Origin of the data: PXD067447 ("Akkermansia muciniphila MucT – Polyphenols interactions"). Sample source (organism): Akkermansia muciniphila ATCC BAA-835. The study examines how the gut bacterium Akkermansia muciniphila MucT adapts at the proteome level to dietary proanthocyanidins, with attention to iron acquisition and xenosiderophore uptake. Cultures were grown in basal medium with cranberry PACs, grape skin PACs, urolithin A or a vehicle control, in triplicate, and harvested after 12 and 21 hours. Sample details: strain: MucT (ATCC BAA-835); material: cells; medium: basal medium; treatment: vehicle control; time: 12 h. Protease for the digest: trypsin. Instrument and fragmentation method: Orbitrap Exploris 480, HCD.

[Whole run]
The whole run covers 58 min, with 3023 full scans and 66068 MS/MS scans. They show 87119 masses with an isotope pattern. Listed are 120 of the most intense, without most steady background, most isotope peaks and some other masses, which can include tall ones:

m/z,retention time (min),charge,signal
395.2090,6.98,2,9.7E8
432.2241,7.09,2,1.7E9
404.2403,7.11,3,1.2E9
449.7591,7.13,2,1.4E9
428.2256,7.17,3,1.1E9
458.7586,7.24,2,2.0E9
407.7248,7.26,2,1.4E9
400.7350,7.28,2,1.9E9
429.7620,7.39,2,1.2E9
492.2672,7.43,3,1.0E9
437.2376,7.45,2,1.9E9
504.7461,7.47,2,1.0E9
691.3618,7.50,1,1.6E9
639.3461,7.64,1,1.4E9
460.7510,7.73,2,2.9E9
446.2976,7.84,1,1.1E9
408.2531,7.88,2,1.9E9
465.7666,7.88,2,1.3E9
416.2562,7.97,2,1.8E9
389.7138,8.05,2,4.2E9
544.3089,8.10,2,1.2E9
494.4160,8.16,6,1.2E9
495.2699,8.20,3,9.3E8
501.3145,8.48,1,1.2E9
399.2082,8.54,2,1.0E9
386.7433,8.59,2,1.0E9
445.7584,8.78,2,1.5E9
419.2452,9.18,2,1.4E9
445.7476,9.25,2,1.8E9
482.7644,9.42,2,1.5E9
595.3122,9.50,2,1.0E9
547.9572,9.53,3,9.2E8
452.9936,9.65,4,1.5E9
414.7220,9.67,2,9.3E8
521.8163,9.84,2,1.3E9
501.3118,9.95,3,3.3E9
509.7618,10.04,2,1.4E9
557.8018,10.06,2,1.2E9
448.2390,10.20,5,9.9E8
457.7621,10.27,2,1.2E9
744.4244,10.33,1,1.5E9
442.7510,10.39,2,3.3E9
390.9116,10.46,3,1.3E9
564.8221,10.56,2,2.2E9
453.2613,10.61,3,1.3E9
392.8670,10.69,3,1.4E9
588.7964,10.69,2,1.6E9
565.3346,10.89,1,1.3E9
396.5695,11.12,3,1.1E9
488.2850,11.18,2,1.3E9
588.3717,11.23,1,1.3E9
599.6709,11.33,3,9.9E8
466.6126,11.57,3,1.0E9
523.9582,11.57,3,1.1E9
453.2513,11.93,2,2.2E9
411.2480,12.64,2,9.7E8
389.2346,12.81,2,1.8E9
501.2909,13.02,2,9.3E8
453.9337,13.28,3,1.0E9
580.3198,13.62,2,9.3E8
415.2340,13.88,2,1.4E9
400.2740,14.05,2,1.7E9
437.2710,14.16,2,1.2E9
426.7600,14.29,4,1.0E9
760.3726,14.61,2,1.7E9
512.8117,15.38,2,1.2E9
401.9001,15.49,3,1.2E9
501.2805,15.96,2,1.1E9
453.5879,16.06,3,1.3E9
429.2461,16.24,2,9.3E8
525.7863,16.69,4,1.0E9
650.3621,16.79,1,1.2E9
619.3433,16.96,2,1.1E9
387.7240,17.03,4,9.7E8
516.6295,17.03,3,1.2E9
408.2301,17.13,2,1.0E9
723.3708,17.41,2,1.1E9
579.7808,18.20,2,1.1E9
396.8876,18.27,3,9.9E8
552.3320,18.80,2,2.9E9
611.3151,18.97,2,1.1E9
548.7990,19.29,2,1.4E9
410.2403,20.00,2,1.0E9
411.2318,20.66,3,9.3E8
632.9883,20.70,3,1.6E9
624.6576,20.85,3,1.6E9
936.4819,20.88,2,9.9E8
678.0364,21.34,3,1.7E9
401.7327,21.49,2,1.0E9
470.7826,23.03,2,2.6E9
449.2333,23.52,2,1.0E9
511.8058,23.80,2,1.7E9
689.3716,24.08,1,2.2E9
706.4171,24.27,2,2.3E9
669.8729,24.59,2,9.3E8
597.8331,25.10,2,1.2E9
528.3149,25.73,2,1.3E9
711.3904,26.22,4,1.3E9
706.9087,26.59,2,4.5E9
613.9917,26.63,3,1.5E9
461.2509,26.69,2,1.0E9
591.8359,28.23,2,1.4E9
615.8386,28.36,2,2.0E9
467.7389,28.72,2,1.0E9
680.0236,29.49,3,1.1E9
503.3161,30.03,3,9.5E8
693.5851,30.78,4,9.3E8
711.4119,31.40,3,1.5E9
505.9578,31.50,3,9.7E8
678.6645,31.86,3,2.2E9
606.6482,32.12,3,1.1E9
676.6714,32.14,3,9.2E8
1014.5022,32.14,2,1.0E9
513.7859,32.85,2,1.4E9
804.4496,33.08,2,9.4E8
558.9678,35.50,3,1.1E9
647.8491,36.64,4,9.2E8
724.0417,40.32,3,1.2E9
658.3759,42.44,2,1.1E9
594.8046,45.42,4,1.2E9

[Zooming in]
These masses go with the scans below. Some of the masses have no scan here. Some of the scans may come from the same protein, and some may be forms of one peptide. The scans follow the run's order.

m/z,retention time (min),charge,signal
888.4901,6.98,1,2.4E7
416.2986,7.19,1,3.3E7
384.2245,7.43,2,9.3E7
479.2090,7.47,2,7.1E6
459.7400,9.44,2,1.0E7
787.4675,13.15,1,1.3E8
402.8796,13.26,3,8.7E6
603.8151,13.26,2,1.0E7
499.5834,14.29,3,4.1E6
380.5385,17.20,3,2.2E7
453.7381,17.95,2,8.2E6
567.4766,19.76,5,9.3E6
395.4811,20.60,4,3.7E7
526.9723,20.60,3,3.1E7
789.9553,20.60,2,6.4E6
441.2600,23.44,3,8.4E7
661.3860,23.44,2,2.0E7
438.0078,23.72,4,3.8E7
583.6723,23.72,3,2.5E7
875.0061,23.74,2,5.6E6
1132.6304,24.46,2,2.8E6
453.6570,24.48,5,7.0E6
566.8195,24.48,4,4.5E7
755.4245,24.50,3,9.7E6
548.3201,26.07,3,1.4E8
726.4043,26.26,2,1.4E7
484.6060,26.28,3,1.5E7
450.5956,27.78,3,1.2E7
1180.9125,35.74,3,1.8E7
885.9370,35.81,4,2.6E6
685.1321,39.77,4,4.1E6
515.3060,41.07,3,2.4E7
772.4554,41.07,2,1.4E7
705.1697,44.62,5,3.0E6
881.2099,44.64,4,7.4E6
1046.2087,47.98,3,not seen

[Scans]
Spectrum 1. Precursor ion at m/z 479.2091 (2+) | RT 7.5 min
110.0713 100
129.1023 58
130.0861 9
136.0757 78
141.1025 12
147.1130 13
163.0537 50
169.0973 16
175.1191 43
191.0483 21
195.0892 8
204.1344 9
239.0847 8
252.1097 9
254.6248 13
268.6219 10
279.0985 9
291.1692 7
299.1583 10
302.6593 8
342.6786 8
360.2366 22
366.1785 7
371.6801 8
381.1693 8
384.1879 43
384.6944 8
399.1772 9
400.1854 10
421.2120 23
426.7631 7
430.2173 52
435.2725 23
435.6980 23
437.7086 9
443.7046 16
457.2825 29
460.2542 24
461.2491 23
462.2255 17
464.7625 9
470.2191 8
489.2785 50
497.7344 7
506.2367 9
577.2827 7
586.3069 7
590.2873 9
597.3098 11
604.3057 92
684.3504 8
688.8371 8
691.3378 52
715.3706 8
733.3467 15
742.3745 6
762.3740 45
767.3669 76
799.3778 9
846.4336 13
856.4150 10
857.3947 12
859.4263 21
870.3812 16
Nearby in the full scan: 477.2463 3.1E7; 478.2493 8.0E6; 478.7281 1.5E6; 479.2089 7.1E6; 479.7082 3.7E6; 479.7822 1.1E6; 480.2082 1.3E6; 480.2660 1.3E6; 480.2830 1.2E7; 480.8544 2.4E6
Peptide call: SCYDEGKR (confidence 99%)
Source protein: UDP-glucuronate decarboxylase (Amuc_1726, B2UMI8)
Marked peaks: imm(Y) 136.08, a2 163.05, y1 175.12, b2 191.05, y5^2 302.66, y3 360.24, y6^2 384.19, y7^2 435.70, y4 489.28, y5 604.31, y6 767.37, y7 870.38
Probable second peptide in the scan: VPATETQGR, 2+, precursor 479.75. Ions: y4 461.25, y5 590.29, y6 691.34, y7 762.37, y8 859.43

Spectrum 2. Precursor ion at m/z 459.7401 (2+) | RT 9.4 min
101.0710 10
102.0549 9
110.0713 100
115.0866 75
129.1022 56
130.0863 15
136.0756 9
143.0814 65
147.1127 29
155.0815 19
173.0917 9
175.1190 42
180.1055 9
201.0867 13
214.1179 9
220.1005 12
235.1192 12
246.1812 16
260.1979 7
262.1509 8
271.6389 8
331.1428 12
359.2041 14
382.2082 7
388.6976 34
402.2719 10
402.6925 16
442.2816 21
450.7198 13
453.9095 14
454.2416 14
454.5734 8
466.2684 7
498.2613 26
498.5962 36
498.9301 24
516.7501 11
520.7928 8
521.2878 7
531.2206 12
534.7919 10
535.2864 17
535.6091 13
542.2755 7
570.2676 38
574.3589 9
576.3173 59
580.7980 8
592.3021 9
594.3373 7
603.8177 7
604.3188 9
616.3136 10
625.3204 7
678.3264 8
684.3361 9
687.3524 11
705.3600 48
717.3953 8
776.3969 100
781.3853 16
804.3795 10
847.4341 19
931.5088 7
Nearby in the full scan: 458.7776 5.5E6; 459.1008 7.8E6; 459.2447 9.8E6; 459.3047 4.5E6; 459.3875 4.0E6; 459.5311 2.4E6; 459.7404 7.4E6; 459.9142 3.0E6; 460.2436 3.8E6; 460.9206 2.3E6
Peptide call: AAAEC[Propionamide]GVVK (confidence 90%)
Source protein: Biopolymer transporter ExbD (Amuc_0547, B2UP15)
Marked peaks: imm(E) 102.05, a2 115.09, y1-H2O 129.10, y1-NH3 130.09, b2 143.08, y1 147.11, b3 214.12, y2 246.18, internal C[Propionamide]GV 331.14, y7^2 388.70, y4 402.27, y5 576.32, y6-H2O 687.35, y6 705.36, y7 776.40, y8 847.43

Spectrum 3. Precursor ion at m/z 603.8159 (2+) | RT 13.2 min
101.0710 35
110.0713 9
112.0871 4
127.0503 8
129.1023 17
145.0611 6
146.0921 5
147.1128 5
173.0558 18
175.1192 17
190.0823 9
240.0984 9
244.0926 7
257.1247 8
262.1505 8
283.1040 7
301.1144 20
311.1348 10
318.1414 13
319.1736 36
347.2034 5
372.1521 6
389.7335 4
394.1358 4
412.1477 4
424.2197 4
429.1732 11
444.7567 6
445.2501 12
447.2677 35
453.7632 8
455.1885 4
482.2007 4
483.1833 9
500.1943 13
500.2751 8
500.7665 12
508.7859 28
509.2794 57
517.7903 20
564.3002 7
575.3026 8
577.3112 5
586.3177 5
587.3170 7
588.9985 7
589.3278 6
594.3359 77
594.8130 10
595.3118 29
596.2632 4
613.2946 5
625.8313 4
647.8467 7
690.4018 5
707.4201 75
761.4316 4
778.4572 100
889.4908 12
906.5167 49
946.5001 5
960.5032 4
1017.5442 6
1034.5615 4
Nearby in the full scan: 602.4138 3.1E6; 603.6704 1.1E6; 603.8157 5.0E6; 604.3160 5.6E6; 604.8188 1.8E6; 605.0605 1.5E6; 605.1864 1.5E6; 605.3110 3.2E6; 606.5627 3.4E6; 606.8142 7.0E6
Peptide call: GDQQALFKGSR (confidence 99%)
Source protein: Biopolymer transporter ExbD (Amuc_0547, B2UP15)
Marked peaks: imm(Q) 101.07, imm(R-NH3) 112.09, a2 145.06, b2 173.06, y1 175.12, internal DQ 244.09, internal QQ 257.12, y2 262.15, b3-H2O 283.10, b3 301.11, y3 319.17, internal DQQ 372.15, y7^2 389.73, b4-NH3 412.15, b4 429.17, y8-H2O^2 444.76, y8-NH3^2 445.25, y4 447.27, y8^2 453.76, b5-H2O 482.20, b5-NH3 483.18, y9-H2O^2 508.79, y9-NH3^2 509.28, y9^2 517.79, y10^2 575.30, y5-NH3 577.31, y5 594.34, p-H2O^2 594.81, b6-NH3 596.26, b6 613.29, y6 707.42, y7-NH3 761.43, y7 778.46, y8-NH3 889.49, y8 906.52, y9-NH3 1017.54

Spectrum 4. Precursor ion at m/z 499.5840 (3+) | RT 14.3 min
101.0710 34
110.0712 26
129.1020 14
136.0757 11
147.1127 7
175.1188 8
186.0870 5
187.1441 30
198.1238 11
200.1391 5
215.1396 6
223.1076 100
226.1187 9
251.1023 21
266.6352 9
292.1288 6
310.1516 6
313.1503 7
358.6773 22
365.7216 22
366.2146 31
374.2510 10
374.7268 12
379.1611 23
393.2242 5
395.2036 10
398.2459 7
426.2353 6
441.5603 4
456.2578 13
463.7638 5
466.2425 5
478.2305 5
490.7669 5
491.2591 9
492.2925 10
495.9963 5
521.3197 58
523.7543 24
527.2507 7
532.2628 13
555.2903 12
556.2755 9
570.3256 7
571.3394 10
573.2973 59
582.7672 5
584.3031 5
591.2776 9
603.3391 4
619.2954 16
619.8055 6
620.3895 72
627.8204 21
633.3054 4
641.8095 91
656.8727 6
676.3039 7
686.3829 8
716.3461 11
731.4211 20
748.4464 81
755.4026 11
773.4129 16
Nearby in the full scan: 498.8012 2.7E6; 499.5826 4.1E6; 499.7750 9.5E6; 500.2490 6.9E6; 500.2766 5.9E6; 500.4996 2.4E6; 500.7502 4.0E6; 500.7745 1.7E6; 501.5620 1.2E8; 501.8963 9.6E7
Peptide call: TLTQEETERYAR (confidence 90%)
Source protein: UBA/THIF-type NAD/FAD binding protein (Amuc_0522, B2UNZ0)
Marked peaks: imm(Q) 101.07, imm(Y) 136.08, y1 175.12, a2 187.14, b2 215.14, b4-H2O 426.24, y8^2 527.25, b5 573.30, y9-NH3^2 582.77, y9^2 591.28, y10^2 641.81
Probable second peptide in the scan: SYQVFARK, 2+, precursor 499.77. Ions: y1 147.11, b2 251.10, y3 374.25, b3 379.16, b4 478.23, y4 521.32, y5 620.39, y6 748.45

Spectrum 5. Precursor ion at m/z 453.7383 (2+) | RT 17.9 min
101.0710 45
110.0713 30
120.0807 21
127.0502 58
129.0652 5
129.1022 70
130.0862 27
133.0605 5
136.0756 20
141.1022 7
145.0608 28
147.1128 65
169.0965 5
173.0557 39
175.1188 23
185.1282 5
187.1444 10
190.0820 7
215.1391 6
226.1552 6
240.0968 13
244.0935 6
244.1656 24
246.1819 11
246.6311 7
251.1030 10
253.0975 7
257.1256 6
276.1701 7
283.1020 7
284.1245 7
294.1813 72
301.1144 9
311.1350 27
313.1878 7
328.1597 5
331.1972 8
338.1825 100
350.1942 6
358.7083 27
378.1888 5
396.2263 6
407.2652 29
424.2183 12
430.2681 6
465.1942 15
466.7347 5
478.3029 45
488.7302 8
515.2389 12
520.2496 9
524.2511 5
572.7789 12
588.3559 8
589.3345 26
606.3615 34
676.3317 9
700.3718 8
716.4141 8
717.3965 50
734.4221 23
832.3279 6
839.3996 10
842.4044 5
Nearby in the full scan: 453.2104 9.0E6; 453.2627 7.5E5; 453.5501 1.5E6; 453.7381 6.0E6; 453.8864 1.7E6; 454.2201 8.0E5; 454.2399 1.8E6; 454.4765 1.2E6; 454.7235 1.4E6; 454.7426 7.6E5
Relative to scan 3, the neutral mass is about 300.16 Da lighter. The peaks in common include that scan's b2 and b3. Moved by the same mass: that scan's y4 to 147.11 (y1 here), y5 to 294.18 (y2 here), y6 to 407.27 (y3 here), y7 to 478.30 (y4 here), y8 to 606.36 (y5 here).
Peptide call: GDQQALFK (confidence 99%)
Source protein: Biopolymer transporter ExbD (Amuc_0547, B2UP15)
Marked peaks: imm(Q) 101.07, imm(F) 120.08, y1-H2O 129.10, y1-NH3 130.09, a2 145.06, y1 147.11, b2 173.06, y2-H2O 276.17, b3-H2O 283.10, y2 294.18, b3 301.11, internal QAL 313.19, internal QQA 328.16, y3 407.27, y4 478.30, y5-NH3 589.33, y5 606.36, y6-NH3 717.40, y6 734.42

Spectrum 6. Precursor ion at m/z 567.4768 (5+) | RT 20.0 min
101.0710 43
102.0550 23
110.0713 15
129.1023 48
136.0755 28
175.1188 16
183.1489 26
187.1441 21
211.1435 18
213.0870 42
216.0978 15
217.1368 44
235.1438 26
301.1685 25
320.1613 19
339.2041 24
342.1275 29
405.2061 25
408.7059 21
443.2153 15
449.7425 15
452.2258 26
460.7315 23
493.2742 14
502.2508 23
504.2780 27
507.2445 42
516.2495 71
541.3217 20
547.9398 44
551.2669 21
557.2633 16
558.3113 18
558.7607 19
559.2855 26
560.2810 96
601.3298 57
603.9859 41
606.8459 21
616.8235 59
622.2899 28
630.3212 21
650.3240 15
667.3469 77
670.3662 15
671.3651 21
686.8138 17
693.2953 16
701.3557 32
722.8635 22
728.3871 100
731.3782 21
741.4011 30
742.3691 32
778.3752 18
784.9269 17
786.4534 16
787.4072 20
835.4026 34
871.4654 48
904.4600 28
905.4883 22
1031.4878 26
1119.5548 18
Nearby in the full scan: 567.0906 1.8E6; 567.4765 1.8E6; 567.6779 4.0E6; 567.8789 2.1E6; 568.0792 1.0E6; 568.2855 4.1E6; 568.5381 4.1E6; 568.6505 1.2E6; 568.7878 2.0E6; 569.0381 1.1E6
Peptide call: not identified
Part of the spectrum fits: VYGLATEPGAR, 2+, precursor 567.30. Ions: y1 175.12, b3 320.16, b5 504.28, y6 630.32, y7 701.36, y9 871.47

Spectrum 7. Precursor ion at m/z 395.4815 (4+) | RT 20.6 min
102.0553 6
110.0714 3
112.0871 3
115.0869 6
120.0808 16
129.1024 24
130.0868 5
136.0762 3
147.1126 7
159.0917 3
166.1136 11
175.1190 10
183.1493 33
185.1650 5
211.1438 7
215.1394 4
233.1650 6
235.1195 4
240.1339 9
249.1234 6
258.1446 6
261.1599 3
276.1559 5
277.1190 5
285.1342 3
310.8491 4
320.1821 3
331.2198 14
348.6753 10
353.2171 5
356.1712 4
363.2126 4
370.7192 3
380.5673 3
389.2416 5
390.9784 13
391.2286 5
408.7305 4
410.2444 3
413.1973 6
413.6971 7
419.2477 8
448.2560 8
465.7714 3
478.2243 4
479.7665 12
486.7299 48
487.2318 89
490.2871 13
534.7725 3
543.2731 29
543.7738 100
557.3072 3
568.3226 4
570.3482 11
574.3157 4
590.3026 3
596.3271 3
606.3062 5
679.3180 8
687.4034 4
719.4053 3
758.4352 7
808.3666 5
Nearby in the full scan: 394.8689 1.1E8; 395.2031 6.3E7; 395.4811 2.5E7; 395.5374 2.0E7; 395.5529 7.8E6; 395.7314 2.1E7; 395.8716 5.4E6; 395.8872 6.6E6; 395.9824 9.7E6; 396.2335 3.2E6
Peptide call: EKLGWKPHITLEK (confidence 99%)
Source protein: UDP-glucuronate decarboxylase (Amuc_1726, B2UMI8)
Marked peaks: a1 102.06, imm(H) 110.07, y1-H2O 129.10, y1-NH3 130.09, y1 147.11, imm(W) 159.09, b2-H2O 240.13, b2 258.14, y2 276.16, b3-H2O 353.22, y6^2 370.72, y3 389.24, p-H2O^4 390.98, p-NH3^4 391.23, b4-H2O 410.24, y7^2 419.25, b8-H2O^2 479.77, y4 490.29, b5-H2O 596.33

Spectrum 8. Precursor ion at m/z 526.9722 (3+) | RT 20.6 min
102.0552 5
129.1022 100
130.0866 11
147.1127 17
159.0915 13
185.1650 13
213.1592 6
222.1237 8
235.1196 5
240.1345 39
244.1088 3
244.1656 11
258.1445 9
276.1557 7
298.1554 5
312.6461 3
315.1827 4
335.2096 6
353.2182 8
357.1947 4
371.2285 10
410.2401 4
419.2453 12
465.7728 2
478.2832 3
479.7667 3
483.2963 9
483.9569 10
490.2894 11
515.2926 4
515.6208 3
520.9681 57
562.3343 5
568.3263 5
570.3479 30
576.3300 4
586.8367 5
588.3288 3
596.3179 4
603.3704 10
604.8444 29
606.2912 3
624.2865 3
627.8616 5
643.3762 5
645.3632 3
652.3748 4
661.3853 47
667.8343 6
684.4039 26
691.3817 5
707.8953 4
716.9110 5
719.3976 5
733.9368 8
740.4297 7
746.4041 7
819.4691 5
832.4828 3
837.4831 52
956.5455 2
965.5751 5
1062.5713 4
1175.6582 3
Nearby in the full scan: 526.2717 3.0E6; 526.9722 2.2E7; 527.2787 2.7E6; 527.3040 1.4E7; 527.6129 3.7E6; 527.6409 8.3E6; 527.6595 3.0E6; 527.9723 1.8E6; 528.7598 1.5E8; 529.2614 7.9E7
The same neutral mass as scan 7, at another charge and at about the same time. Shared peaks include that scan's b2, y1, y2, y4 and y7^2.
Peptide call: EKLGWKPHITLEK (confidence 99%)
Source protein: UDP-glucuronate decarboxylase (Amuc_1726, B2UMI8)
Marked peaks: a1 102.06, y1-H2O 129.10, y1-NH3 130.09, y1 147.11, imm(W) 159.09, internal PH 235.12, b2-H2O 240.13, internal GW 244.11, b2 258.14, y2 276.16, internal WK 315.18, b3-H2O 353.22, internal LGW 357.19, b3 371.23, b4-H2O 410.24, y7^2 419.25, b8-H2O^2 479.77, y8^2 483.30, y12^3 483.96, y4 490.29, p-H2O^3 520.97, internal PHITL 562.33, y9^2 576.33, b10-H2O^2 586.84, b5-H2O 596.32, y5 603.37, y10^2 604.84, b11-H2O^2 643.38, b11^2 652.37, y11^2 661.39, internal PHITLE 691.38, b12-H2O^2 707.90, y6 740.43, y7-H2O 819.47, y7 837.48, y8 965.58

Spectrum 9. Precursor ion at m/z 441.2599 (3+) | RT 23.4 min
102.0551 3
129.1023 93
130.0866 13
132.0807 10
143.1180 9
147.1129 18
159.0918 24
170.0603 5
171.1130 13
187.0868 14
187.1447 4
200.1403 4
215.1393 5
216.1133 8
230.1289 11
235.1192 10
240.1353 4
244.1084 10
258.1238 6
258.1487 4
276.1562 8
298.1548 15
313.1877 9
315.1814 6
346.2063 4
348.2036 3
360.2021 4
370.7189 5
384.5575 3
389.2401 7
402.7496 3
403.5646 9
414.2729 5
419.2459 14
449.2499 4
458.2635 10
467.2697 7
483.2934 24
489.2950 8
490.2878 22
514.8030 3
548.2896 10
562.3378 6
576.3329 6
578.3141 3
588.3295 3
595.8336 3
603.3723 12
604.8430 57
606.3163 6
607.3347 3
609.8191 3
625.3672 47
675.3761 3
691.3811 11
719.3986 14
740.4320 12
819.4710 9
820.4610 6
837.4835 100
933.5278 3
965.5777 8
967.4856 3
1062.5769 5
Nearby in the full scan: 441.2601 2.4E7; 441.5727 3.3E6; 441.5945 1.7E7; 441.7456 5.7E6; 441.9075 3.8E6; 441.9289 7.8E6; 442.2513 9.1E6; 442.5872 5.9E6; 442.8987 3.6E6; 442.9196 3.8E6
Against scan 8, this peptide measures about 257.14 Da lighter. Shared peaks include scan 8's y5, y6, y7, y7^2, y8, y8^2, y9^2 and y10^2.
Peptide call: LGWKPHITLEK (confidence 99%)
Source protein: UDP-glucuronate decarboxylase (Amuc_1726, B2UMI8)
Marked peaks: imm(E) 102.06, y1-H2O 129.10, y1-NH3 130.09, a2 143.12, y1 147.11, imm(W) 159.09, b2 171.11, internal IT-CO 187.14, internal IT 215.14, internal GW-CO 216.11, internal PH 235.12, internal GW 244.11, y2 276.16, internal WK 315.18, internal PHI 348.20, b6^2 360.20, y6^2 370.72, y9^3 384.56, y3 389.24, y10^3 403.56, y7^2 419.25, internal PHIT 449.25, b8-H2O^2 458.26, b8^2 467.27, y8^2 483.29, y4 490.29, b9-H2O^2 514.80, internal PHITL 562.34, y9^2 576.33, b10^2 588.33, y10-H2O^2 595.83, y5 603.37, y10^2 604.84, internal PHITLE 691.38, b6 719.40, y6 740.43, y7-H2O 819.47, y7-NH3 820.46, y7 837.48, b8 933.53, y8 965.58

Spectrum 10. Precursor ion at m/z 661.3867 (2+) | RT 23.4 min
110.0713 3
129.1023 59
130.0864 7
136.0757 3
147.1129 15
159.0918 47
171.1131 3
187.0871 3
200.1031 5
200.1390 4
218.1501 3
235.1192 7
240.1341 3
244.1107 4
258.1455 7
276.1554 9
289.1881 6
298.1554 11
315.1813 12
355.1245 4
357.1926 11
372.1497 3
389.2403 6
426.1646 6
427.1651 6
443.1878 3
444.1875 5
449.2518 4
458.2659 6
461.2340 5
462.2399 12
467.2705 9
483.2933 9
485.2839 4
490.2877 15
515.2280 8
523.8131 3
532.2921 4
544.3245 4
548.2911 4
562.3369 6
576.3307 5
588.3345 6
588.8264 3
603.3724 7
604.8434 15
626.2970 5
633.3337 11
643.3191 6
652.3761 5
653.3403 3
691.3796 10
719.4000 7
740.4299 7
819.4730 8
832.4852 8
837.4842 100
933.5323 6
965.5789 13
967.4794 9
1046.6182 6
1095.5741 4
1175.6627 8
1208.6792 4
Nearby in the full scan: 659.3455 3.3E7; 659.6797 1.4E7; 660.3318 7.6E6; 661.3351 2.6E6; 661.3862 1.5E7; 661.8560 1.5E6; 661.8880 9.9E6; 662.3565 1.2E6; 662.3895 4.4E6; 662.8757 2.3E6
The same neutral mass as scan 9, in a different charge state and at about the same time. The peaks in common include that scan's y4, y5, y6, y7, y8, y8^2, y9^2 and y10^2.
Peptide call: LGWKPHITLEK (confidence 99%)
Source protein: UDP-glucuronate decarboxylase (Amuc_1726, B2UMI8)
Marked peaks: imm(H) 110.07, y1-H2O 129.10, y1-NH3 130.09, y1 147.11, imm(W) 159.09, b2 171.11, internal PH 235.12, internal GW 244.11, y2-H2O 258.15, y2 276.16, internal WK 315.18, b3 357.19, y3 389.24, internal PHIT 449.25, b8-H2O^2 458.27, b8^2 467.27, y8^2 483.29, b4 485.28, y4 490.29, b9^2 523.81, internal PHITL 562.34, y9^2 576.33, b10^2 588.33, y5 603.37, y10^2 604.84, p-H2O^2 652.38, internal PHITLE 691.38, b6 719.40, y6 740.43, y7-H2O 819.47, b7 832.49, y7 837.48, b8 933.53, y8 965.58, b9 1046.62, b10 1175.66, y10 1208.68

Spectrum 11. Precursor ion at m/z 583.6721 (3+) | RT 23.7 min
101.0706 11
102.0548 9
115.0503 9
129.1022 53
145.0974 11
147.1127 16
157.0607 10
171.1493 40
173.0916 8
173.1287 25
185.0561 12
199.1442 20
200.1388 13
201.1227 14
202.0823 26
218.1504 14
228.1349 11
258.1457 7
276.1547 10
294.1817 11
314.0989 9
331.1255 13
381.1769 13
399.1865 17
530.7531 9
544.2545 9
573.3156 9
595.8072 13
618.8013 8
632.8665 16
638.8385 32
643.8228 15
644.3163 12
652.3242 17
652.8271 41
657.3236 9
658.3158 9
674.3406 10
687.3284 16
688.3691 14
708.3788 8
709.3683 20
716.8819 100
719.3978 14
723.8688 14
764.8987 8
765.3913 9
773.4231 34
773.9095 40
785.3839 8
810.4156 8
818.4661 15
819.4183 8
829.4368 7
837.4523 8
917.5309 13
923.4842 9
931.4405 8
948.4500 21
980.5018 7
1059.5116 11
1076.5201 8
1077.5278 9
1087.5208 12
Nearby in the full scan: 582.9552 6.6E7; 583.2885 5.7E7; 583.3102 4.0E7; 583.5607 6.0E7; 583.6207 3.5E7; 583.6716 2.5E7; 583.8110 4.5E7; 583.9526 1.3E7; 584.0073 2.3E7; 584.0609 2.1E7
Relative to scan 10, this peptide measures about 427.24 Da heavier. The peaks in common include scan 10's b6, y1 and y2. Moved by the same mass, divided by the ion's charge: scan 10's y4 to 917.53 (y8 here), y10^2 to 818.47 (y14^2 here).
Peptide call: LGWKPHITLEKGLEK (confidence 90%)
Source protein: UDP-glucuronate decarboxylase (Amuc_1726, B2UMI8)
Marked peaks: imm(E) 102.05, y1-H2O 129.10, y1 147.11, y2-H2O 258.15, y2 276.15, y11^2 632.87, b6 719.40, y14^2 818.47, y8 917.53
Probable second peptide in the scan: SNEINLQEFKMHEK, 3+, precursor 582.95. Ions: b2 202.08, b3 331.13, y4 544.25, y6 819.42, y8 1076.52

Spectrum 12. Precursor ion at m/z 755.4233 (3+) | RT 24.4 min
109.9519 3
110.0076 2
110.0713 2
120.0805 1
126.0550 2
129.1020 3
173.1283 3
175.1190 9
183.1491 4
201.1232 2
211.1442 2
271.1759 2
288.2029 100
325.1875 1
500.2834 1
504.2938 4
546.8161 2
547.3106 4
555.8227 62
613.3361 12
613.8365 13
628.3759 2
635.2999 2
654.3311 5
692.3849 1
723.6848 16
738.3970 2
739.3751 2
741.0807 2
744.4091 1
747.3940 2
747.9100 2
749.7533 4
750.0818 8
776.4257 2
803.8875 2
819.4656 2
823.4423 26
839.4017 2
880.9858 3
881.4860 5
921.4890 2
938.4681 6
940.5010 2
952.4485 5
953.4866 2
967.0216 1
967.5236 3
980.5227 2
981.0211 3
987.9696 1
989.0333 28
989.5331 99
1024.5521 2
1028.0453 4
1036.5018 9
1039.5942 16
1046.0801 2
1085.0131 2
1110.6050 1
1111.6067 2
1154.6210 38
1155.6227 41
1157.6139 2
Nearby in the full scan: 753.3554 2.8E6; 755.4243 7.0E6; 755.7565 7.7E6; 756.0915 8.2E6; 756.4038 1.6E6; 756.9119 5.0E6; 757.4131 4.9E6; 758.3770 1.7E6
Peptide call: TVFRPLPLDDPTQRKPDIR (confidence 90%)
Source protein: UDP-glucuronate decarboxylase (Amuc_1726, B2UMI8)
Marked peaks: imm(F) 120.08, a2 173.13, y1 175.12, internal PL-CO 183.15, b2 201.12, internal PL 211.14, y2-NH3 271.18, y2 288.20, y4 500.28, b4 504.29, y9-H2O^2 546.82, y9-NH3^2 547.31, y9^2 555.82, y10^2 613.34, y10^2 isotope 613.84, y5 628.38, p-NH3^3 749.75, p-NH3^3 isotope 750.08, y15^2 880.99, y15^2 isotope 881.49, b17-NH3^2 980.52, b17-NH3^2 isotope 981.02, b17^2 989.03, b9 1039.59, b10 1154.62, b10 isotope 1155.62

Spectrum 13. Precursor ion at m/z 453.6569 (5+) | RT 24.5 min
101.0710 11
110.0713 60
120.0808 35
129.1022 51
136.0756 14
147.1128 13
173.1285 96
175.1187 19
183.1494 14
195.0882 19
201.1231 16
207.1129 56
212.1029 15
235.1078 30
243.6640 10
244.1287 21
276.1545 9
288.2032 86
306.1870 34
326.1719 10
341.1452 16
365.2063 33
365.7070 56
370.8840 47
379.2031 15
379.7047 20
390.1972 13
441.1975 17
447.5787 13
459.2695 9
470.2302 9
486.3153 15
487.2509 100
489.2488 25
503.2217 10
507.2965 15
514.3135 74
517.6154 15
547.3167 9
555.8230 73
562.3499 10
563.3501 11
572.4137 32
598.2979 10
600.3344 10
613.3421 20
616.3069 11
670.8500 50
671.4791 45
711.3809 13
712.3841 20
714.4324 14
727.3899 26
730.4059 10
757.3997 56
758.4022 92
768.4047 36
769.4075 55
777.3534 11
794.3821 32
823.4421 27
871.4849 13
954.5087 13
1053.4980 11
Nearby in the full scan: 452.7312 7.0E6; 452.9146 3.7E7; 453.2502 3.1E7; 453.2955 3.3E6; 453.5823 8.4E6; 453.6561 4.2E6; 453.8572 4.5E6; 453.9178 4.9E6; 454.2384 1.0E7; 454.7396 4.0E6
Same neutral mass as scan 12, in a different charge state and at about the same time. The peaks in common include scan 12's b2, y1, y2, y9^2 and y10^2.
Peptide call: TVFRPLPLDDPTQRKPDIR (confidence 99%)
Source protein: UDP-glucuronate decarboxylase (Amuc_1726, B2UMI8)
Marked peaks: imm(Q) 101.07, imm(F) 120.08, a2 173.13, y1 175.12, b2 201.12, y2 288.20, internal PLD 326.17, y9^3 370.88, internal PLDD 441.20, y8^2 507.30, internal FRPL 514.31, y13^3 517.62, y9^2 555.82, y10^2 613.34, y11^2 670.85, b6 714.43, y12^2 727.39

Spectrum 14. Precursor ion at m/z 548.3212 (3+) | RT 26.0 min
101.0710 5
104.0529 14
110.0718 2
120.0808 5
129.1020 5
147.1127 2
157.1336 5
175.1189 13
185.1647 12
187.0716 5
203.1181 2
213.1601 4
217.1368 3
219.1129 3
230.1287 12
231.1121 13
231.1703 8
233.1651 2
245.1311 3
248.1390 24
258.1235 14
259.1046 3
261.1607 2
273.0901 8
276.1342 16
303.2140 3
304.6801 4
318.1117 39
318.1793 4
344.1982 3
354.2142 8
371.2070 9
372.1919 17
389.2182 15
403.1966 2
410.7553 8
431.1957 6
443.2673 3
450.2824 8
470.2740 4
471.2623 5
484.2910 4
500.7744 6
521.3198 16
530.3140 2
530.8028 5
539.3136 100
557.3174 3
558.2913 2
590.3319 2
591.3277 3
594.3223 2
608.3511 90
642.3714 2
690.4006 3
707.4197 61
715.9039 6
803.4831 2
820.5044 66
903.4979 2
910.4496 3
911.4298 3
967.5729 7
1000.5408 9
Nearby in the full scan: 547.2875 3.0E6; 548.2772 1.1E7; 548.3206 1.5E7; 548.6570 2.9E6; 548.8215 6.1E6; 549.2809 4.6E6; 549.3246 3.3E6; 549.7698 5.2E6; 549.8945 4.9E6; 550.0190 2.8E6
Peptide call: VIFAVLPAKNSSPATK (confidence 90%)
Source protein: Biopolymer transporter ExbD (Amuc_0547, B2UP15)
Marked peaks: imm(F) 120.08, y1-H2O 129.10, y1 147.11, a2 185.16, b2 213.16, y10^2 500.77, y11^2 557.32, y13^2 642.37, y14^2 715.90, y9 903.50, y10 1000.54

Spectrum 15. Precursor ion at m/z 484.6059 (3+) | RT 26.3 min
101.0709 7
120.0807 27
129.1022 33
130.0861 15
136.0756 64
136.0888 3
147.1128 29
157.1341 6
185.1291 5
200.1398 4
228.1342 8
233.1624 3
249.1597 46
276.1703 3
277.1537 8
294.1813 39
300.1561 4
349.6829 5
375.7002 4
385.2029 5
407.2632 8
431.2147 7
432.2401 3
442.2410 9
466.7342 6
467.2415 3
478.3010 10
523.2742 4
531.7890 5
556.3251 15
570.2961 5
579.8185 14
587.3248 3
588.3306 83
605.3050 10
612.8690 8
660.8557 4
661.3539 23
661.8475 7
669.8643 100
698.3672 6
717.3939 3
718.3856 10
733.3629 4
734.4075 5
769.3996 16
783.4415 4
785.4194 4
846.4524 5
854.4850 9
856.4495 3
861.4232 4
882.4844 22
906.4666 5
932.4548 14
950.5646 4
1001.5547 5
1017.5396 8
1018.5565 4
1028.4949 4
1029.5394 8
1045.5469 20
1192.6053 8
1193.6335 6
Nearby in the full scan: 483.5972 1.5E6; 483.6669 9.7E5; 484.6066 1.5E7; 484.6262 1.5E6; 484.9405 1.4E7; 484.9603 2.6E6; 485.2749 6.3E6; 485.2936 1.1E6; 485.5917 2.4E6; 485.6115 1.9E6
Compared with scan 5, the neutral mass is about 545.33 Da heavier. Recurring here: scan 5's y1, y2, y3, y4 and y6. Shifted by that mass: that scan's b2 to 718.39 (b6 here), b3 to 846.45 (b7 here).
Peptide call: LYLRGDQQALFK (confidence 99%)
Source protein: Biopolymer transporter ExbD (Amuc_0547, B2UP15)
Marked peaks: imm(Q) 101.07, imm(F) 120.08, y1-H2O 129.10, y1-NH3 130.09, imm(Y) 136.08, y1 147.11, internal AL-CO 157.13, internal AL 185.13, a2 249.16, y2-H2O 276.17, b2 277.15, y2 294.18, y3 407.26, internal LRGD 442.24, y4 478.30, b9^2 523.27, y9^2 531.79, b10^2 579.82, y10^2 588.33, y11-H2O^2 660.86, y11-NH3^2 661.35, y11^2 669.86, y6-NH3 717.39, b6 718.39, y6 734.41, b7 846.45, y8 906.47, b9 1045.55

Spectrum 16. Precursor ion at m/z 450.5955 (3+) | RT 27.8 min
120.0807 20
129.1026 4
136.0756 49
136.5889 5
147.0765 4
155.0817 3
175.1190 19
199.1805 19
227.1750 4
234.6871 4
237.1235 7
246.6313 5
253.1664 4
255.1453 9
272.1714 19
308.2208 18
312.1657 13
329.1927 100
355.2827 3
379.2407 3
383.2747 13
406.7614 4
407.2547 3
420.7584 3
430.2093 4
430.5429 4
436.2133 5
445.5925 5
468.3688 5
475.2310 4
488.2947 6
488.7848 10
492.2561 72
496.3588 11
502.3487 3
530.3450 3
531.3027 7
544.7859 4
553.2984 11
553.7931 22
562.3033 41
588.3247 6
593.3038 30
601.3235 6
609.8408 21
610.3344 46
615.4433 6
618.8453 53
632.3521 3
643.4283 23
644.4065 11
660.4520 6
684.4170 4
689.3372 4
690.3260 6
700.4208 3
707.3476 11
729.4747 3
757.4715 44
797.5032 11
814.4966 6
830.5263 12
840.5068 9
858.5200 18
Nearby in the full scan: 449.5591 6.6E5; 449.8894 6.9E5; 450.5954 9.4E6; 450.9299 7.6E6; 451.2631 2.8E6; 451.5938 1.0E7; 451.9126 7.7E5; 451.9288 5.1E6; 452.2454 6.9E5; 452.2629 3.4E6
Peptide call: IIRIFNTYGPR (confidence 99%)
Source protein: UDP-glucuronate decarboxylase (Amuc_1726, B2UMI8)
Marked peaks: imm(F) 120.08, imm(Y) 136.08, y2^2 136.59, internal GP 155.08, y1 175.12, a2 199.18, b2 227.18, y4^2 246.63, y2-NH3 255.15, y2 272.17, y3-NH3 312.17, y3 329.19, a3 355.28, b6^2 379.24, b3 383.27, b7-H2O^2 420.76, a4 468.37, y4-NH3 475.23, y4 492.26, b4 496.36, internal IRIF 530.35, internal RIFN 531.30, y9-H2O^2 553.30, y9-NH3^2 553.79, y9^2 562.30, y5 593.30, y10-H2O^2 609.84, y10-NH3^2 610.33, y10^2 618.85, b5 643.43, y6-H2O 689.34, y6-NH3 690.33, y6 707.35, a6 729.47, b6 757.47, a7 830.53, b7-H2O 840.51, b7 858.52

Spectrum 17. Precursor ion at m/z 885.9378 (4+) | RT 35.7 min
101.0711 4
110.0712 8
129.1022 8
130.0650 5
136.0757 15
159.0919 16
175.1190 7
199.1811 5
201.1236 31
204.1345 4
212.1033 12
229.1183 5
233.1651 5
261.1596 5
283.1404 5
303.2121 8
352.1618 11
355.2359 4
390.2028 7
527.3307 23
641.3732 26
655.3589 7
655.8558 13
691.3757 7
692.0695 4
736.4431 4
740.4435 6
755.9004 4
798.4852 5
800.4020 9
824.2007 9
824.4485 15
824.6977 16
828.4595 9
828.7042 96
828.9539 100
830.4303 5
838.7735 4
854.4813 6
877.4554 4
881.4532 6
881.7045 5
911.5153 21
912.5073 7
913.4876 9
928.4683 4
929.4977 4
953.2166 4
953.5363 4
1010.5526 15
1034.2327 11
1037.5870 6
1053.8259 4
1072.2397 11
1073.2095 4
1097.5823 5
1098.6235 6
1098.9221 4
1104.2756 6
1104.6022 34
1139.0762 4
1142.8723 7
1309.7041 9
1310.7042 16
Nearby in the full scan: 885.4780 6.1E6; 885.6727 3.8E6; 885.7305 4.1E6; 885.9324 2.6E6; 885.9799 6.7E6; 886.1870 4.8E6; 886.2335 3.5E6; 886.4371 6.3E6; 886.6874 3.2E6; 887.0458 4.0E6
Peptide call: ILQASTSEVYGDPMVHPQPETYWGNVNPVGVR (confidence 90%)
Source protein: UDP-glucuronate decarboxylase (Amuc_1726, B2UMI8)
Marked peaks: imm(Q) 101.07, imm(H) 110.07, imm(Y) 136.08, imm(W) 159.09, y1 175.12, a2 199.18, b3 355.24, y5 527.33, y6 641.37, y7 740.44, b8 830.43, y8 854.48, y9 911.52, b9 929.50, y10 1097.58, y20^2 1139.08
Probable second peptide in the scan: IFEAPWILGNNPDKR, 2+, precursor 885.47. Ions: b2 261.16, y2 303.21, b3 390.20, y7 800.40, y8 913.49, y11 1309.70

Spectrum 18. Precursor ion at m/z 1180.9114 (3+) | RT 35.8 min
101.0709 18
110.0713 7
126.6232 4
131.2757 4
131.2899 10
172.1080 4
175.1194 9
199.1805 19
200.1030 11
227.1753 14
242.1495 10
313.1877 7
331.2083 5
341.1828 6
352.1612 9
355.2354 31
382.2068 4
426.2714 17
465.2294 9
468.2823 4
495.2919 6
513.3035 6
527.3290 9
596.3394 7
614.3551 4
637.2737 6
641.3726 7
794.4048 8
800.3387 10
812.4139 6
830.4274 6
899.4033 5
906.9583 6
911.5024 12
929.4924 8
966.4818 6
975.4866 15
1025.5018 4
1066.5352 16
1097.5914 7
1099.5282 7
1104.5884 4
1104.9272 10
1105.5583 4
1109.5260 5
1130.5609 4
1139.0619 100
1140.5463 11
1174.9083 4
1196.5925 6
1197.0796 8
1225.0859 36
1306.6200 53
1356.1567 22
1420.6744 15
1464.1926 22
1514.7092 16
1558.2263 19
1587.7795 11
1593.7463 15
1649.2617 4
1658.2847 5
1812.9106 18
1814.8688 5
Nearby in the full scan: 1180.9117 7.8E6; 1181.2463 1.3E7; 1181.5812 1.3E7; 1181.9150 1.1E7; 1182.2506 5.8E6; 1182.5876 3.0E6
The same neutral mass as scan 17, at another charge and at about the same time. The peaks in common include scan 17's b8, b9, y1, y5, y6, y9, y10 and y20^2.
Peptide call: ILQASTSEVYGDPMVHPQPETYWGNVNPVGVR (confidence 99%)
Source protein: UDP-glucuronate decarboxylase (Amuc_1726, B2UMI8)
Marked peaks: imm(Q) 101.07, imm(H) 110.07, internal QA-CO 172.11, y1 175.12, a2 199.18, internal QA 200.10, b2 227.18, internal LQ 242.15, internal LQA 313.19, y3 331.21, b3 355.24, b4 426.27, internal PMVH 465.23, b5-H2O 495.29, b5 513.30, y5 527.33, b6-H2O 596.34, b6 614.36, y6 641.37, y14^2 794.40, b8-H2O 812.41, b8 830.43, y16^2 906.96, y9 911.50, b9 929.49, y17-H2O^2 966.48, y17^2 975.49, y10 1097.59, y20-NH3^2 1130.56, y20^2 1139.06, p-H2O^3 1174.91, y21^2 1196.59, y22^2 1225.09, y23^2 1306.62, y24^2 1356.16, y25^2 1420.67, y26^2 1464.19, y27^2 1514.71, y28^2 1558.23, y14 1587.78, y29^2 1593.75, y30-NH3^2 1649.26, y16 1812.91

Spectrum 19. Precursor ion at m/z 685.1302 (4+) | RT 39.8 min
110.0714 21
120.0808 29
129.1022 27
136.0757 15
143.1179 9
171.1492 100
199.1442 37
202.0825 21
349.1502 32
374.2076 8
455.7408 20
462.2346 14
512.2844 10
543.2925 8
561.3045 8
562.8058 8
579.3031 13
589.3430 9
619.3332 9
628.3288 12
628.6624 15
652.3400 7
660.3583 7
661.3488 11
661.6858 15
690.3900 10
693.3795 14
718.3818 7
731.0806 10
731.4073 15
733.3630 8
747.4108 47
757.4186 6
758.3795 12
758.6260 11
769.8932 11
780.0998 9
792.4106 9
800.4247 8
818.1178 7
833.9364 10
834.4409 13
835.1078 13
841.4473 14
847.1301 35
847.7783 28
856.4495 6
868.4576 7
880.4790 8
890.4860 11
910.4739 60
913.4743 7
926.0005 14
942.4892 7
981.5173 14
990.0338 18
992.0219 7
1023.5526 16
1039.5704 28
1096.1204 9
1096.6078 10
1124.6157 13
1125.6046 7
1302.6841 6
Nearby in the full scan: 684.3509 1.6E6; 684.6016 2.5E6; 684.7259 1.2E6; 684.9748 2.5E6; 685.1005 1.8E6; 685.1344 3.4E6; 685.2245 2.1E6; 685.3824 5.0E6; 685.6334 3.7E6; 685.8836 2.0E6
Peptide call: VVSNFIVQALKGEDITIYGTGKQTR (confidence 99%)
Source protein: UDP-glucuronate decarboxylase (Amuc_1726, B2UMI8)
Marked peaks: imm(F) 120.08, imm(Y) 136.08, a2 171.15, b2 199.14, internal SN 202.08, internal SNF 349.15, y7^2 374.21, y8^2 455.74, internal SNFI 462.23, y9^2 512.28, y10^2 562.81, y5 589.34, y24^4 660.36, y6 690.39, y20^3 731.08, y7 747.41, y14^2 769.89, y21^3 780.10, y22^3 818.12, y15^2 833.94, y15^2 isotope 834.44, y23^3 847.13, y16^2 890.49, y8 910.47, y17^2 926.00, y18-NH3^2 981.52, y18^2 990.03, y9 1023.55, y19^2 1039.57, y20^2 1096.12, y10 1124.62

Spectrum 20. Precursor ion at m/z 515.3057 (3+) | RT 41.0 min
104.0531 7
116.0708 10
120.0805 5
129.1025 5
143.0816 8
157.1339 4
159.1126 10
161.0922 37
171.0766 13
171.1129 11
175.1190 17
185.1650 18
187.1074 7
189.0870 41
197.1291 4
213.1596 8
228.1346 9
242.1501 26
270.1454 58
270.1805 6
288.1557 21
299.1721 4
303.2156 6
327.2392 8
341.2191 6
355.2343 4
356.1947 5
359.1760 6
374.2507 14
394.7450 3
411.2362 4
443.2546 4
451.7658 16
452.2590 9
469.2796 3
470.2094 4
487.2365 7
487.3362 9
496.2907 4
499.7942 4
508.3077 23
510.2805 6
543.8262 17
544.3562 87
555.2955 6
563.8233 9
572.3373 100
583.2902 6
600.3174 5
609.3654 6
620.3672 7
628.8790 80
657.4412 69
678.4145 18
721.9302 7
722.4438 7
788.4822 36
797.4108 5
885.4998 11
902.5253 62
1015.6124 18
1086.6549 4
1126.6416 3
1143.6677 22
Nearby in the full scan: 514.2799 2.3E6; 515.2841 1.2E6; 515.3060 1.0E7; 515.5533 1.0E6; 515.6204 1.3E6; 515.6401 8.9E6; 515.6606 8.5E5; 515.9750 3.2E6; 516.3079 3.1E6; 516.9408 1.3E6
Peptide call: TSVLGALNMLGLAKR (confidence 99%)
Source protein: UDP-glucuronate decarboxylase (Amuc_1726, B2UMI8)
Marked peaks: imm(M) 104.05, internal SV-CO 159.11, a2 161.09, b2-H2O 171.08, internal LG 171.11, y1 175.12, internal VL-CO 185.17, internal SV 187.11, b2 189.09, internal VL 213.16, internal LN 228.13, internal LGA 242.15, b3-H2O 270.15, internal VLG 270.18, b3 288.16, internal ALN 299.17, y2 303.22, internal VLGA 341.22, internal LGAL 355.23, internal GALN 356.19, internal LNM 359.18, y3 374.25, y7^2 394.75, y8-NH3^2 443.25, y8^2 451.77, y4 487.34, y9-NH3^2 499.79, y9^2 508.31, y10^2 543.83, y5 544.36, y11-NH3^2 563.82, y11^2 572.34, y12-NH3^2 620.37, y12^2 628.88, y6 657.44, y13^2 678.41, y14^2 721.93, y7 788.48, y8-NH3 885.50, y8 902.53, y9 1015.61, y10 1086.65, y11-NH3 1126.64, y11 1143.67

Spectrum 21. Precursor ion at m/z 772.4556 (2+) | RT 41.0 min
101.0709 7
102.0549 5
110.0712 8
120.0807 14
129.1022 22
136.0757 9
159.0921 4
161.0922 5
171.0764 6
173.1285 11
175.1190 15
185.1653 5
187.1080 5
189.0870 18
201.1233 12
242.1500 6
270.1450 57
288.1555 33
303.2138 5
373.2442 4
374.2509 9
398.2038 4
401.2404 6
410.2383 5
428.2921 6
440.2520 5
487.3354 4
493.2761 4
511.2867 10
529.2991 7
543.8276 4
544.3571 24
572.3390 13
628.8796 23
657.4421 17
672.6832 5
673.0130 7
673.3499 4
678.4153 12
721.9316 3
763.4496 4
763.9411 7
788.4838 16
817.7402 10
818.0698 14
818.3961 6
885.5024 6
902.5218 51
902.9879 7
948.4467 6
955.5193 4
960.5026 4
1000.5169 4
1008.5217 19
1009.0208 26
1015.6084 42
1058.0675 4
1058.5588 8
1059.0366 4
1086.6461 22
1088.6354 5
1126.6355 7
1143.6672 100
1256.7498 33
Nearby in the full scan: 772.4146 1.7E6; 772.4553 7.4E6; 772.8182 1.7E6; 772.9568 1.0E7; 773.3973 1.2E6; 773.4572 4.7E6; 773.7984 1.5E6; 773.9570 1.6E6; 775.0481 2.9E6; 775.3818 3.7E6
The same neutral mass as scan 20, at another charge and at about the same time. Recurring here: that scan's y9, y10, y10^2, y11, y11^2, y12^2, y13^2 and y14^2.
Peptide call: TSVLGALNMLGLAKR (confidence 99%)
Source protein: UDP-glucuronate decarboxylase (Amuc_1726, B2UMI8)
Marked peaks: a2 161.09, b2-H2O 171.08, y1 175.12, internal SV 187.11, b2 189.09, internal LGA 242.15, b3-H2O 270.15, b3 288.16, y2 303.21, a4 373.24, y3 374.25, b4 401.24, b5-H2O 440.25, y4 487.34, b6-H2O 511.29, b6 529.30, y10^2 543.83, y5 544.36, y11^2 572.34, y12^2 628.88, y6 657.44, y13^2 678.42, y14^2 721.93, p-H2O^2 763.45, p-NH3^2 763.94, y7 788.48, y8-NH3 885.50, y8 902.52, y9 1015.61, y10 1086.65, y11-NH3 1126.64, y11 1143.67, y12 1256.75

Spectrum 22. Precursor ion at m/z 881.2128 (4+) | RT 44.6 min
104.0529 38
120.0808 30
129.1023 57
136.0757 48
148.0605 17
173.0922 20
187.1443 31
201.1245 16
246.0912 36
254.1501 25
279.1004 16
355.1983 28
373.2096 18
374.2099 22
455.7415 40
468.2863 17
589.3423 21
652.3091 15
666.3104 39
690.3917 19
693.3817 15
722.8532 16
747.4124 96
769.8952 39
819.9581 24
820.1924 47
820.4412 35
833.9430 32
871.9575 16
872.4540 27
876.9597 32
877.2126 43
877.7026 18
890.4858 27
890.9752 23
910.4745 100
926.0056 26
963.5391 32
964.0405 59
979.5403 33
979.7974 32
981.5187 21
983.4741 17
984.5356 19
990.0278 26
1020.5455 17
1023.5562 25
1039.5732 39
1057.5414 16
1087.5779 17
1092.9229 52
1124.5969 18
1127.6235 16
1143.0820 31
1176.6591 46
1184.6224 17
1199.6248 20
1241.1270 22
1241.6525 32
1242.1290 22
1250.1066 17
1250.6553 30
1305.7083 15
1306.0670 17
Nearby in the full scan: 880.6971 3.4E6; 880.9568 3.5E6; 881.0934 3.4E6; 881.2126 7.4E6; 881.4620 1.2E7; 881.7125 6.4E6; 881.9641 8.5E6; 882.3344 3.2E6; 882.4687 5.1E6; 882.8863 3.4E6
Against scan 19, the neutral mass is about 784.33 Da heavier. Shared peaks include that scan's y9, y10, y14^2, y15^2, y16^2, y17^2, y18^2 and y19^2. Shifted by that mass: scan 19's b2 to 983.47 (b9 here).
Peptide call: MNPNDGRVVSNFIVQALKGEDITIYGTGKQTR (confidence 99%)
Source protein: UDP-glucuronate decarboxylase (Amuc_1726, B2UMI8)
Marked peaks: imm(M) 104.05, imm(F) 120.08, imm(Y) 136.08, b2 246.09, y7^2 374.21, y8^2 455.74, y5 589.34, b12^2 666.31, y6 690.39, y19^3 693.38, b13^2 722.85, y7 747.41, y14^2 769.90, y15^2 833.94, p-NH3^4 876.96, p-NH3^4 isotope 877.21, y16^2 890.49, y8 910.47, y17^2 926.01, y18-NH3^2 981.52, b9 983.47, y18^2 990.03, y9 1023.56, y19^2 1039.57, y30^3 1092.92, y10 1124.60, b21^2 1143.08, b22^2 1199.62, b23-H2O^2 1241.13

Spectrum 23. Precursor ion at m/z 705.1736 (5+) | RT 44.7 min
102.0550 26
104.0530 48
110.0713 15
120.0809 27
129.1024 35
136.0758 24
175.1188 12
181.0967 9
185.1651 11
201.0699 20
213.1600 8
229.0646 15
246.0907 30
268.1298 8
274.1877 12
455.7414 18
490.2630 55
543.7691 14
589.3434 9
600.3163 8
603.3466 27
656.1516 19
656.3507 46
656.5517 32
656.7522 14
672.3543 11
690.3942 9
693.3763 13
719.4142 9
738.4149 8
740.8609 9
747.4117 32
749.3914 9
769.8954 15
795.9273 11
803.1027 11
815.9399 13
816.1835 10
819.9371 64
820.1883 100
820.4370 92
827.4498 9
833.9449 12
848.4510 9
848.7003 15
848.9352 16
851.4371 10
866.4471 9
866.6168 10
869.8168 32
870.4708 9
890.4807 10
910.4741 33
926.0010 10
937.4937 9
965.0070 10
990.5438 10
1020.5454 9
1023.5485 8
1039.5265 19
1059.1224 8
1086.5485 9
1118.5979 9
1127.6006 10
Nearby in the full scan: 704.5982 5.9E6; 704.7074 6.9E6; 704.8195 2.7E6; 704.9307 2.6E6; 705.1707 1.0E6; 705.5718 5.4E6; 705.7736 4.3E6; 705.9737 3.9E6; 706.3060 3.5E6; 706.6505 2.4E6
Same neutral mass as scan 22, at another charge and at about the same time. The peaks in common include scan 22's y8, y8^2, y9, y14^2, y15^2, y16^2, y17^2 and y19^3.
Peptide call: MNPNDGRVVSNFIVQALKGEDITIYGTGKQTR (confidence 90%)
Source protein: UDP-glucuronate decarboxylase (Amuc_1726, B2UMI8)
Marked peaks: imm(E) 102.06, imm(M) 104.05, imm(F) 120.08, imm(Y) 136.08, y1 175.12, b2-NH3 229.06, b2 246.09, y8^2 455.74, y5 589.34, y30^5 656.15, y30^5 isotope 656.35, y30^5 2nd isotope 656.55, y30^5 3rd isotope 656.75, y6 690.39, y19^3 693.38, y7 747.41, y14^2 769.90, y15^2 833.94, y16^2 890.48, y8 910.47, y17^2 926.00, y9 1023.55

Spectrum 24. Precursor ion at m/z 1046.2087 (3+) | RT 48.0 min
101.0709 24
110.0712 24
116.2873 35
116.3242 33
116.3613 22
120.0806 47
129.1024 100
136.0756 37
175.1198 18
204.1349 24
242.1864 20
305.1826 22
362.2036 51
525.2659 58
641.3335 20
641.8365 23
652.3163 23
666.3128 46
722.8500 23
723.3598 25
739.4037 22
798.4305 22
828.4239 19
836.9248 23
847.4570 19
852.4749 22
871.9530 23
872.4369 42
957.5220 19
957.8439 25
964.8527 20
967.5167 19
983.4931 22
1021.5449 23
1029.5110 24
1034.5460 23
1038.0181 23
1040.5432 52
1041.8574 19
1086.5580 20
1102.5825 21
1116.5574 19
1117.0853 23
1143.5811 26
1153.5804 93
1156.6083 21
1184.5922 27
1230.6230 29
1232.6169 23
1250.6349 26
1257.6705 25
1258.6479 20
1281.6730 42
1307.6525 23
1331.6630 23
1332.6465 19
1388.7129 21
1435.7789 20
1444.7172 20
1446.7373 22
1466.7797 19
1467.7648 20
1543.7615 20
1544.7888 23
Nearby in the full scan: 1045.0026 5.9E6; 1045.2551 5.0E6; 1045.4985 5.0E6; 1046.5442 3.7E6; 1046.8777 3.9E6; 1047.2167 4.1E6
Against scan 22, the neutral mass is about 385.22 Da lighter. The peaks in common include scan 22's b12^2 and b13^2. Moved by the same mass, divided by the ion's charge: that scan's y6 to 305.18 (y3 here), y7 to 362.20 (y4 here), y8 to 525.27 (y5 here), y15^2 to 641.33 (y12^2 here).
Peptide call: MNPNDGRVVSNFIVQALKGEDITIYGTGK (confidence 90%)
Source protein: UDP-glucuronate decarboxylase (Amuc_1726, B2UMI8)
Marked peaks: imm(Q) 101.07, imm(F) 120.08, y1-H2O 129.10, imm(Y) 136.08, y2 204.13, y3 305.18, y4 362.20, y5 525.27, y12^2 641.33, y12^2 isotope 641.84, b12^2 666.31, b13^2 722.85, y7 739.40, y8 852.47, b16^2 871.95, y9 967.52, p-NH3^3 1040.54, y11 1153.58, y12 1281.67, y26-H2O^2 1388.71, b13 1444.72, b14 1543.76

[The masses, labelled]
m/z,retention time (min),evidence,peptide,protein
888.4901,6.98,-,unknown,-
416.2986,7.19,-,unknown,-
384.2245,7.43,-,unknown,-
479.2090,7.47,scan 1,SCYDEGKR,UDP-glucuronate decarboxylase (B2UMI8)
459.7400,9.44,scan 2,AAAEC[Propionamide]GVVK,Biopolymer transporter ExbD (B2UP15)
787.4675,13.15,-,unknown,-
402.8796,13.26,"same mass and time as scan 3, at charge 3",GDQQALFKGSR,Biopolymer transporter ExbD (B2UP15)
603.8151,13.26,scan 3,GDQQALFKGSR,Biopolymer transporter ExbD (B2UP15)
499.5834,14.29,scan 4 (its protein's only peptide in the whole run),TLTQEETERYAR,UBA/THIF-type NAD/FAD binding protein (B2UNZ0) (rests on one peptide)
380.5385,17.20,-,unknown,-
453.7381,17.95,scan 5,GDQQALFK,Biopolymer transporter ExbD (B2UP15)
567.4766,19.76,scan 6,unknown,-
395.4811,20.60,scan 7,EKLGWKPHITLEK,UDP-glucuronate decarboxylase (B2UMI8)
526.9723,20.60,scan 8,EKLGWKPHITLEK,UDP-glucuronate decarboxylase (B2UMI8)
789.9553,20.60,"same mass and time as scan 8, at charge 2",EKLGWKPHITLEK,UDP-glucuronate decarboxylase (B2UMI8)
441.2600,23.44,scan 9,LGWKPHITLEK,UDP-glucuronate decarboxylase (B2UMI8)
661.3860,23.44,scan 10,LGWKPHITLEK,UDP-glucuronate decarboxylase (B2UMI8)
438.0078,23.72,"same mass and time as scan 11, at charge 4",LGWKPHITLEKGLEK,UDP-glucuronate decarboxylase (B2UMI8)
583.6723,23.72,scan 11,LGWKPHITLEKGLEK,UDP-glucuronate decarboxylase (B2UMI8)
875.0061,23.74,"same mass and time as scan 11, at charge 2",LGWKPHITLEKGLEK,UDP-glucuronate decarboxylase (B2UMI8)
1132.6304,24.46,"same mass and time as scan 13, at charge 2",TVFRPLPLDDPTQRKPDIR,UDP-glucuronate decarboxylase (B2UMI8)
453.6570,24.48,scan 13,TVFRPLPLDDPTQRKPDIR,UDP-glucuronate decarboxylase (B2UMI8)
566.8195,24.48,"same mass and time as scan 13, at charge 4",TVFRPLPLDDPTQRKPDIR,UDP-glucuronate decarboxylase (B2UMI8)
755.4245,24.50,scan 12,TVFRPLPLDDPTQRKPDIR,UDP-glucuronate decarboxylase (B2UMI8)
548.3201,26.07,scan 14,VIFAVLPAKNSSPATK,Biopolymer transporter ExbD (B2UP15)
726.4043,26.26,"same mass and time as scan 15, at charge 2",LYLRGDQQALFK,Biopolymer transporter ExbD (B2UP15)
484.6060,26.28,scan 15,LYLRGDQQALFK,Biopolymer transporter ExbD (B2UP15)
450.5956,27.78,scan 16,IIRIFNTYGPR,UDP-glucuronate decarboxylase (B2UMI8)
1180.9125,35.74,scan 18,ILQASTSEVYGDPMVHPQPETYWGNVNPVGVR,UDP-glucuronate decarboxylase (B2UMI8)
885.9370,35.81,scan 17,ILQASTSEVYGDPMVHPQPETYWGNVNPVGVR,UDP-glucuronate decarboxylase (B2UMI8)
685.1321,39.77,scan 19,VVSNFIVQALKGEDITIYGTGKQTR,UDP-glucuronate decarboxylase (B2UMI8)
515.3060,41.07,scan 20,TSVLGALNMLGLAKR,UDP-glucuronate decarboxylase (B2UMI8)
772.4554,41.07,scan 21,TSVLGALNMLGLAKR,UDP-glucuronate decarboxylase (B2UMI8)
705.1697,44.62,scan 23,MNPNDGRVVSNFIVQALKGEDITIYGTGKQTR,UDP-glucuronate decarboxylase (B2UMI8)
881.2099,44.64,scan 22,MNPNDGRVVSNFIVQALKGEDITIYGTGKQTR,UDP-glucuronate decarboxylase (B2UMI8)
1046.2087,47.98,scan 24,MNPNDGRVVSNFIVQALKGEDITIYGTGK,UDP-glucuronate decarboxylase (B2UMI8)

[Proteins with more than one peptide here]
- Scans 1, 7, 8, 9, 10, 11, 12, 13, 16, 17, 18, 19, 20, 21, 22, 23 and 24: 11 peptides of UDP-glucuronate decarboxylase (Amuc_1726, B2UMI8). These scans cover residues 92-106, 111-150, 169-211, 263-281 and 285-301 of its 310 residues.
- Scans 2, 3, 5, 14 and 15: 5 peptides of Biopolymer transporter ExbD (Amuc_0547, B2UP15). These scans cover residues 123-137 and 142-166 of its 168 residues.